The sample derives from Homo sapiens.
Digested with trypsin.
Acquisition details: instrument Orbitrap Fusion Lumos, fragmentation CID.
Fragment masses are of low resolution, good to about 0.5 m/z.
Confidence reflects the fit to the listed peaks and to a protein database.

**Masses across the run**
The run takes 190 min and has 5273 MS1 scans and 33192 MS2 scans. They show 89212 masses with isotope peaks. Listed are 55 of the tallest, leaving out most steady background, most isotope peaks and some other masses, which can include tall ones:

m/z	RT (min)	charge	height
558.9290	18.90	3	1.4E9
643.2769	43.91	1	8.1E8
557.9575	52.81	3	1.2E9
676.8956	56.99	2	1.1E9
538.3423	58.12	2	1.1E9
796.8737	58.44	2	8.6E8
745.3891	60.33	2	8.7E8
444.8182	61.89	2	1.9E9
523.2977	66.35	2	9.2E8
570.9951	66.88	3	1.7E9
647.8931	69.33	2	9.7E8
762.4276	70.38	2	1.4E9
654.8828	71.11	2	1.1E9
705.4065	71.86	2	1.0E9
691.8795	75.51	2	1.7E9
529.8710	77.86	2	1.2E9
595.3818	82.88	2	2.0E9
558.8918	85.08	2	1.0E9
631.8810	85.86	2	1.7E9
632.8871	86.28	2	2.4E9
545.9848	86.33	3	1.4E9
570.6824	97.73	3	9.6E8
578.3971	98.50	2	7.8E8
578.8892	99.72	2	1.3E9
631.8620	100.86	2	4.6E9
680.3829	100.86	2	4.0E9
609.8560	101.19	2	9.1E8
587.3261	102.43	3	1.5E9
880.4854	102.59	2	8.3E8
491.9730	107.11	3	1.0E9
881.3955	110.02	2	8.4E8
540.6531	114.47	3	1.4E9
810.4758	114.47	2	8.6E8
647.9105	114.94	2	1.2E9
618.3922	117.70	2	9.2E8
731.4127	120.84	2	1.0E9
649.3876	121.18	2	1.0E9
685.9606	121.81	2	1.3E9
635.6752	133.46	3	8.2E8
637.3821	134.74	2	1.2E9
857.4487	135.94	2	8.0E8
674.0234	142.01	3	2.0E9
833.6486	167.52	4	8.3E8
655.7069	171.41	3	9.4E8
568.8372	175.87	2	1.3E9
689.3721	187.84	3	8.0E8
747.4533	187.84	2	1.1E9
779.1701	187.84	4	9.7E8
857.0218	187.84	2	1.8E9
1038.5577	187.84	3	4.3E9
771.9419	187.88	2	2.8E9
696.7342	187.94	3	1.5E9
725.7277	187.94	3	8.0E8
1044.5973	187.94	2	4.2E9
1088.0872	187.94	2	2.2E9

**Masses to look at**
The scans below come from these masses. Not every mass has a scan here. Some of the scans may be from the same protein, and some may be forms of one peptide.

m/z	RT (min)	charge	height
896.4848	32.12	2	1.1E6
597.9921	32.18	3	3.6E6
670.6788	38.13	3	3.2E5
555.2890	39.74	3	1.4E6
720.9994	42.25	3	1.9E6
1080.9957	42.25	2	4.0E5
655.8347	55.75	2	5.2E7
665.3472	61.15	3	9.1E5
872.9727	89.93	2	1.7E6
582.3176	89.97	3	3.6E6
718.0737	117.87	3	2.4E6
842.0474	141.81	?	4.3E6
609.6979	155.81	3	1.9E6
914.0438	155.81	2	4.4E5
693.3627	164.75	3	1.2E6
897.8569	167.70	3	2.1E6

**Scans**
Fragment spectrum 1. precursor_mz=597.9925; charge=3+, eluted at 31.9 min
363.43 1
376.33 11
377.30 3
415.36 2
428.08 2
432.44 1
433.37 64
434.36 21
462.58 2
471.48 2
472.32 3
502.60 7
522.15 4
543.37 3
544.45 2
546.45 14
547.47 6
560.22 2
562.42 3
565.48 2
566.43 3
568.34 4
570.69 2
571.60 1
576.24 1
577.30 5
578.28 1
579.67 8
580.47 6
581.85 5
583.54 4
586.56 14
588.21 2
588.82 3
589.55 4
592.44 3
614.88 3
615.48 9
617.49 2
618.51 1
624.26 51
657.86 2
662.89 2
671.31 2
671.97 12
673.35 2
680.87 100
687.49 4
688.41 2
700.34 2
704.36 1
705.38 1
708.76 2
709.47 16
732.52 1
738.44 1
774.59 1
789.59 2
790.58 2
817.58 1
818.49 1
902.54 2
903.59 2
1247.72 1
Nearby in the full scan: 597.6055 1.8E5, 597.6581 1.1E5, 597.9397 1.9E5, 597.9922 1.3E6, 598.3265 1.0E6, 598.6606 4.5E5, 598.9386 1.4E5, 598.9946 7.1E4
First choice: (tmt)-GNAAGSSQTGDALGK(tmt) (confidence 99%)
Ion assignments:
376.33: y1
433.37: y2
546.45: y3
472.32: b3
543.37: b4
902.54: b8
624.26: b12++
614.88: b12-H2O++
377.30: y1 isotope
434.36: y2 isotope
547.47: y3 isotope

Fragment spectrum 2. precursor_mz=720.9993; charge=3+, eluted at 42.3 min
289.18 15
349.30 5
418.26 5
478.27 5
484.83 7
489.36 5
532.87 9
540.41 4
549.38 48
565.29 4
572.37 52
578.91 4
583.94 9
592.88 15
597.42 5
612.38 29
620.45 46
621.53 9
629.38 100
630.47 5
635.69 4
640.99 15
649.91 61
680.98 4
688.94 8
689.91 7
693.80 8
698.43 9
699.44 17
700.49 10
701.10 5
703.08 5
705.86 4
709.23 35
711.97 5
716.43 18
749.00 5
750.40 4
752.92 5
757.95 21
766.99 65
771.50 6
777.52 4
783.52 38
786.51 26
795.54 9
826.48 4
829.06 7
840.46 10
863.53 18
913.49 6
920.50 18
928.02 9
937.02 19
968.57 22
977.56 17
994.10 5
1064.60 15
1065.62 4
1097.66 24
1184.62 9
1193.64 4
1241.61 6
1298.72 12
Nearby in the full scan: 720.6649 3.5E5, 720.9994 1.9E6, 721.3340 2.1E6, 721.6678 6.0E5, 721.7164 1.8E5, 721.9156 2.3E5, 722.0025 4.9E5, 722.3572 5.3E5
First choice: (tmt)-SM(ox)GVYGQESGGFSGPGENR (confidence 99%)
Ion assignments:
289.18: y2
418.26: y3
572.37: y5
629.38: y6
716.43: y7
863.53: y8
920.50: y9
977.56: y10
489.36: y10++
1064.60: y11
532.87: y11++
1193.64: y12
597.42: y12++
771.50: y15++
620.45: b4
783.52: b5
968.57: b7
1097.66: b8
549.38: b8++
1184.62: b9
592.88: b9++
1241.61: b10
1298.72: b11
649.91: b11++
766.99: b13++
795.54: b14++
937.02: b17++
994.10: b18++
698.43: y7-H2O
699.44: y7-NH3
680.98: y14-H2O++
583.94: b9-H2O++
640.99: b11-H2O++
757.95: b13-H2O++
786.51: b14-H2O++
928.02: b17-H2O++
612.38: y6-NH3 or b10-H2O++
840.46: b6 or y17-H2O++
630.47: y6 isotope
700.49: y7-NH3 isotope
1065.62: y11 isotope

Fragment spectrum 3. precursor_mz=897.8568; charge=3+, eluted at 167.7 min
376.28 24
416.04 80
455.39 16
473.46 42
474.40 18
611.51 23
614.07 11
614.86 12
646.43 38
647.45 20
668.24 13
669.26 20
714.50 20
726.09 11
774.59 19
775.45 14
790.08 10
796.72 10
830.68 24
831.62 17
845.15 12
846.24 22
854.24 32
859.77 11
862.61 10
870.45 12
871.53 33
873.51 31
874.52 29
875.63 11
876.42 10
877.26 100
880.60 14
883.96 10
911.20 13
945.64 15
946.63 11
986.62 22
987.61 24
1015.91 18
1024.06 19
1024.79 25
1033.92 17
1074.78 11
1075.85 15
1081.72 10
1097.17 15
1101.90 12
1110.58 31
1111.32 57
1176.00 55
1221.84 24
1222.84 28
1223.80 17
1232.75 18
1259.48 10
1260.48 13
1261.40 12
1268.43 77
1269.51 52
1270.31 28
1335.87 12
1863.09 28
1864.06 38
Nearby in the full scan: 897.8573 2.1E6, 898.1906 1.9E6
First choice: (tmt)-ITSDQVINSGLIFEDK(tmt)PK(tmt) (confidence 99%)
Ion assignments:
376.28: y1
473.46: y2
830.68: y3
416.04: y3++
945.64: y4
1074.78: y5
1221.84: y6
611.51: y6++
668.24: y7++
796.72: y10++
1024.06: y14++
646.43: b4
774.59: b5
873.51: b6
986.62: b7
1110.58: b16++
455.39: y2-H2O
614.07: b10-H2O++
474.40: y2 isotope
647.45: b4 isotope
946.63: y4 isotope

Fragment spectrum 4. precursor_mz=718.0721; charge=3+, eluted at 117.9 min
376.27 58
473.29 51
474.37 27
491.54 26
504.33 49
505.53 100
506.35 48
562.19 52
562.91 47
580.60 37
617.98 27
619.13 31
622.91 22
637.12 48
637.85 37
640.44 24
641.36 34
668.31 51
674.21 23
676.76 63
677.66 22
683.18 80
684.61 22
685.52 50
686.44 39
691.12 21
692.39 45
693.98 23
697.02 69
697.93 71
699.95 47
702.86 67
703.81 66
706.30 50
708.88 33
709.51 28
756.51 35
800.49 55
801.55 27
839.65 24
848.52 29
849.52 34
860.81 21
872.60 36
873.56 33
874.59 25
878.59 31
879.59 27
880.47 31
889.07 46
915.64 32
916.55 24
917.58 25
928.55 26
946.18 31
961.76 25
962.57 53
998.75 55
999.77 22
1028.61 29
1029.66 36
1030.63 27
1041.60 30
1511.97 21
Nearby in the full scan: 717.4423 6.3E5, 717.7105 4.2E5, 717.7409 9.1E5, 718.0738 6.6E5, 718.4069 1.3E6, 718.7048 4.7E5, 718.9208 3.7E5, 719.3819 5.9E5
First choice: (tmt)-IDQVN(deam)QLLELDHQK(tmt) (confidence 80%); or (tmt)-IDQ(deam)VNQLLELDHQK(tmt) (confidence 10%)
The fragments leave the site open.
Ion assignments for the leading candidate:
376.27: y1
504.33: y2
641.36: y3
756.51: y4
998.75: y6
676.76: y9++
685.52: b4
800.49: b5
928.55: b6
1041.60: b7
1511.97: b11
889.07: b13++
801.55: b5 isotope
999.77: y6 isotope

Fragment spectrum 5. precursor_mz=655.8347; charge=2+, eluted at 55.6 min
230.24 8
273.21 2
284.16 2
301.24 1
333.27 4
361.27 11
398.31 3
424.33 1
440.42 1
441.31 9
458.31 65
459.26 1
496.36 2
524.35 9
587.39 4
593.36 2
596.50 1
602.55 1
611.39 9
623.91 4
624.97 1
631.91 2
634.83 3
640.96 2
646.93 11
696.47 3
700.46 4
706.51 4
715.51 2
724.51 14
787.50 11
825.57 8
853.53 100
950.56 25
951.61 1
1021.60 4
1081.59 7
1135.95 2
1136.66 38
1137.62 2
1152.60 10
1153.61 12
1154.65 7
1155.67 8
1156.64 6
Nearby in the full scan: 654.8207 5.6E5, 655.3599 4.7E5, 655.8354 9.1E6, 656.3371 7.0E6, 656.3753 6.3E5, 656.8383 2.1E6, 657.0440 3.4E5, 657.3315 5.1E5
First choice: (tmt)-MYSIEPADR (confidence 99%)
Ion assignments:
458.31: y4
587.39: y5
700.46: y6
787.50: y7
524.35: b2
611.39: b3
724.51: b4
853.53: b5
1021.60: b7
1136.66: b8
441.31: y4-NH3
593.36: b3-H2O
706.51: b4-H2O
333.27: a1
496.36: a2
696.47: a4
825.57: a5
361.27: y3 or b1
950.56: y8 or b6
646.93: precursor-H2O++
459.26: y4 isotope
1137.62: b8 isotope

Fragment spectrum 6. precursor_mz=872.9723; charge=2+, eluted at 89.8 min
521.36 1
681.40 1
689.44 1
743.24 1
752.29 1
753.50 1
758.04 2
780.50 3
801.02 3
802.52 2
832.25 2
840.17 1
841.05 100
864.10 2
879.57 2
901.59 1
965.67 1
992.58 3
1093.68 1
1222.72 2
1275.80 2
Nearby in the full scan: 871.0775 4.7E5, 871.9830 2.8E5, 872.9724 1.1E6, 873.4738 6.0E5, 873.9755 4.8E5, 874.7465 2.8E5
First choice: (tmt)-YQC(cam)VVLTEM(ox)K(tmt) (confidence 90%)
Ion assignments:
753.50: y4
521.36: b2
681.40: b3
780.50: b4
879.57: b5
992.58: b6
1093.68: b7
1222.72: b8

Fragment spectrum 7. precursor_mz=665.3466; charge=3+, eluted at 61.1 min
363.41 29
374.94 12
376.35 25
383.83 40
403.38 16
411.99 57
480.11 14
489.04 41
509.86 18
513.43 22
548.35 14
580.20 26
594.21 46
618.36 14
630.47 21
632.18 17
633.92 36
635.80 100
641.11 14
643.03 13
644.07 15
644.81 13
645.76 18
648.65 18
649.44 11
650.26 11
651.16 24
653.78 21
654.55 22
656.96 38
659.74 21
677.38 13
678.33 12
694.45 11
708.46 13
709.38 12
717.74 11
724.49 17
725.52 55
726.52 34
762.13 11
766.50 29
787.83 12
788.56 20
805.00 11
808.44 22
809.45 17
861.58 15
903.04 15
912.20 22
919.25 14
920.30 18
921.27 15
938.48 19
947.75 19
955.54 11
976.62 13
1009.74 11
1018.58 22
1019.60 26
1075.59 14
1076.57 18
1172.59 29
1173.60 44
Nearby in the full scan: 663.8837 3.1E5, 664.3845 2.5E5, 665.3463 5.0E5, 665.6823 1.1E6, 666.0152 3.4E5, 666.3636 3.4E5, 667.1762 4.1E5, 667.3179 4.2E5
First choice: (tmt)-R(me)GGPGGPPGPLMEQMGGR (confidence 80%); or anything else (confidence 20%)
Ion assignments:
548.35: y5
677.38: y6
808.44: y7
1018.58: y9
509.86: y9++
1075.59: y10
1172.59: y11
635.80: y12++
725.52: b6
363.41: b6++
411.99: b7++
976.62: b9
489.04: b9++
594.21: b11++
708.46: b6-NH3
726.52: b6 isotope

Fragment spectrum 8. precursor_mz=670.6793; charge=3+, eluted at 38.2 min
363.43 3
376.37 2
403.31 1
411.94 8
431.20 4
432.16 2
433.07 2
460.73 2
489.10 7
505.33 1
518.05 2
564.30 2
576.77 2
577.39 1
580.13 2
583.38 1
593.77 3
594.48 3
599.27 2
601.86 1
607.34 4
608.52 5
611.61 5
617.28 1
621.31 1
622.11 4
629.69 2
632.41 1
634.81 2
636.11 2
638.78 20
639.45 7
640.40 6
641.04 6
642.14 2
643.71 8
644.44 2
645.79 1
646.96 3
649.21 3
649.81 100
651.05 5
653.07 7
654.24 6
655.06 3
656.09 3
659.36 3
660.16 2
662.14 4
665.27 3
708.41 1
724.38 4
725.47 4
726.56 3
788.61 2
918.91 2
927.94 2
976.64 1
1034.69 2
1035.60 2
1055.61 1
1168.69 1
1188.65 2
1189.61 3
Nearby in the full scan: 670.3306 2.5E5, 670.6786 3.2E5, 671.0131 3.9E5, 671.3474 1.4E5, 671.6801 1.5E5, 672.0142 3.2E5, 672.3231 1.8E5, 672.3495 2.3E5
First choice: (tmt)-R(me)GGPGGPPGPLMEQM(ox)GGR (confidence 65%); or (tmt)-R(me)GGPGGPPGPLM(ox)EQMGGR (confidence 15%); or anything else (confidence 20%)
The fragments leave the site open.
Ion assignments for the leading candidate:
1188.65: y11
659.36: b12++

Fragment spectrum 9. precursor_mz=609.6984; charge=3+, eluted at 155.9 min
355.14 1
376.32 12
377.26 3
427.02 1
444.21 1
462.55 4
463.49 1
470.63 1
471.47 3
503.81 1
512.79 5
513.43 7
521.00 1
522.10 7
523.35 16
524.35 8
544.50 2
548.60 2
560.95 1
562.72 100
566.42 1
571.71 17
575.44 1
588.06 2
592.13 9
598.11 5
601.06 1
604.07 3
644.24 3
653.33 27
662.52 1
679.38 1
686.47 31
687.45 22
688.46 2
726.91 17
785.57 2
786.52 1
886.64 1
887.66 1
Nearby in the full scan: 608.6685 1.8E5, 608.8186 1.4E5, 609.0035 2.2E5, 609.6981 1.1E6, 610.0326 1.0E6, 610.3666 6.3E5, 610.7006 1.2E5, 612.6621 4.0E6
First choice: (tmt)-QQVIATATVYFK(tmt) (confidence 90%)
Ion assignments:
376.32: y1
523.35: y2
686.47: y3
471.47: b7++
522.10: b8++
571.71: b9++
653.33: b10++
462.55: b7-H2O++
512.79: b8-H2O++
562.72: b9-H2O++
604.07: precursor-H2O+++
377.26: y1 isotope

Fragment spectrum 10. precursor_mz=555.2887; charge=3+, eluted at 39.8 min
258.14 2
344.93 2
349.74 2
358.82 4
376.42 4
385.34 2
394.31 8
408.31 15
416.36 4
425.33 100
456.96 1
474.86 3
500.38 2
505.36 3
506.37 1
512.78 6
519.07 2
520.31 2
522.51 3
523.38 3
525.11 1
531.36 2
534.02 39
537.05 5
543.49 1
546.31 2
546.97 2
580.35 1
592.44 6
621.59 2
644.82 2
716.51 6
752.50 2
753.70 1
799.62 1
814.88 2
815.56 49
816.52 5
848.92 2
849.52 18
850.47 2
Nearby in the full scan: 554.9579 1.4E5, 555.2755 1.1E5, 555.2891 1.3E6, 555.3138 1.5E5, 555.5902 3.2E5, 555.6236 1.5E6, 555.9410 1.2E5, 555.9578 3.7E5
First choice: (tmt)-HDSFVPC(cam)SEK(tmt) (confidence 99%)
Ion assignments:
376.42: y1
505.36: y2
592.44: y3
752.50: y4
849.52: y5
425.33: y5++
474.86: y6++
716.51: b4
358.82: b4++
815.56: b5
408.31: b5++
537.05: b7++
644.82: b9++
416.36: y5-H2O++
506.37: y2 isotope
816.52: b5 isotope
850.47: y5 isotope

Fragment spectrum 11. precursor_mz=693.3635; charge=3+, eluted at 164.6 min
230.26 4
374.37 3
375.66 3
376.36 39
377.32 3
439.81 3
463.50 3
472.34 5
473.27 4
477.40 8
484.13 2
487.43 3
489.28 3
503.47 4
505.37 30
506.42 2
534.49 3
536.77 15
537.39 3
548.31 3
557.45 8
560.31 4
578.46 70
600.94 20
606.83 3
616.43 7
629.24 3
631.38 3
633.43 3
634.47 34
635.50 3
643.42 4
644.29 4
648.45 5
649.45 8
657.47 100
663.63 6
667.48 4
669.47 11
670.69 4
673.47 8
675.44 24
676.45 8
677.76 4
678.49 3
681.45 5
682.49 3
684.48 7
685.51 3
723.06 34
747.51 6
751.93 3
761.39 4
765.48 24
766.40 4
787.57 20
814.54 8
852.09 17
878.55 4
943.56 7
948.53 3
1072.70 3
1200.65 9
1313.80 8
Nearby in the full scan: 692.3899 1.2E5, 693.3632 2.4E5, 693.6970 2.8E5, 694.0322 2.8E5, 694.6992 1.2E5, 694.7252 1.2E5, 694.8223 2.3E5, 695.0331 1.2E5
First choice: (tmt)-DLVQEEEQLMEEK(tmt) (confidence 99%)
Ion assignments:
376.36: y1
505.37: y2
634.47: y3
765.48: y4
878.55: y5
439.81: y5++
761.39: y10++
557.45: b3
814.54: b5
943.56: b6
472.34: b6++
1072.70: b7
536.77: b7++
1200.65: b8
600.94: b8++
1313.80: b9
657.47: b9++
723.06: b10++
787.57: b11++
852.09: b12++
487.43: y2-H2O
616.43: y3-H2O
747.51: y4-H2O
667.48: b4-H2O
648.45: b9-H2O++
377.32: y1 isotope
506.42: y2 isotope
635.50: y3 isotope
766.40: y4 isotope

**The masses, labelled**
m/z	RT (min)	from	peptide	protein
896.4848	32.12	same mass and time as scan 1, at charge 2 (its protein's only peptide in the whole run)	(tmt)-GNAAGSSQTGDALGK(tmt)	TCF12 (rests on one peptide)
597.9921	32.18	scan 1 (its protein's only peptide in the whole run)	(tmt)-GNAAGSSQTGDALGK(tmt)	TCF12 (rests on one peptide)
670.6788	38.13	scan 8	(tmt)-R(me)GGPGGPPGPLMEQM(ox)GGR (uncertain)	EWSR1, if the peptide is right
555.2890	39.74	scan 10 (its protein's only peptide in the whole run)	(tmt)-HDSFVPC(cam)SEK(tmt)	GIT1 (rests on one peptide)
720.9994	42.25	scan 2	(tmt)-SM(ox)GVYGQESGGFSGPGENR	EWSR1
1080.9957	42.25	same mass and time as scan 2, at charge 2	(tmt)-SM(ox)GVYGQESGGFSGPGENR	EWSR1
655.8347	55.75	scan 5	(tmt)-MYSIEPADR	UBA6
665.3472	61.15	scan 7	(tmt)-R(me)GGPGGPPGPLMEQMGGR (uncertain)	EWSR1, if the peptide is right
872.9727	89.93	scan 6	(tmt)-YQC(cam)VVLTEM(ox)K(tmt)	UBA6
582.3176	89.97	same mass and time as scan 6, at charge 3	(tmt)-YQC(cam)VVLTEM(ox)K(tmt)	UBA6
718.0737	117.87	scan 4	(tmt)-IDQVN(deam)QLLELDHQK(tmt) (site uncertain)	COPS2
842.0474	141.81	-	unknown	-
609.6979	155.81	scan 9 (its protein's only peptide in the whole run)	(tmt)-QQVIATATVYFK(tmt)	CCNC (rests on one peptide)
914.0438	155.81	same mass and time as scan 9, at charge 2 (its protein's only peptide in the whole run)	(tmt)-QQVIATATVYFK(tmt)	CCNC (rests on one peptide)
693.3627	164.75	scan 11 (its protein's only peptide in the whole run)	(tmt)-DLVQEEEQLMEEK(tmt)	TNRC6A (rests on one peptide)
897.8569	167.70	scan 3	(tmt)-ITSDQVINSGLIFEDK(tmt)PK(tmt)	CSPP1

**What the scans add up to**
- Scans 5 and 6: 2 peptides of Ubiquitin-like modifier-activating enzyme 6 (UBA6, A0AVT1). These scans cover residues 154-163 and 872-880 of its 1052 residues.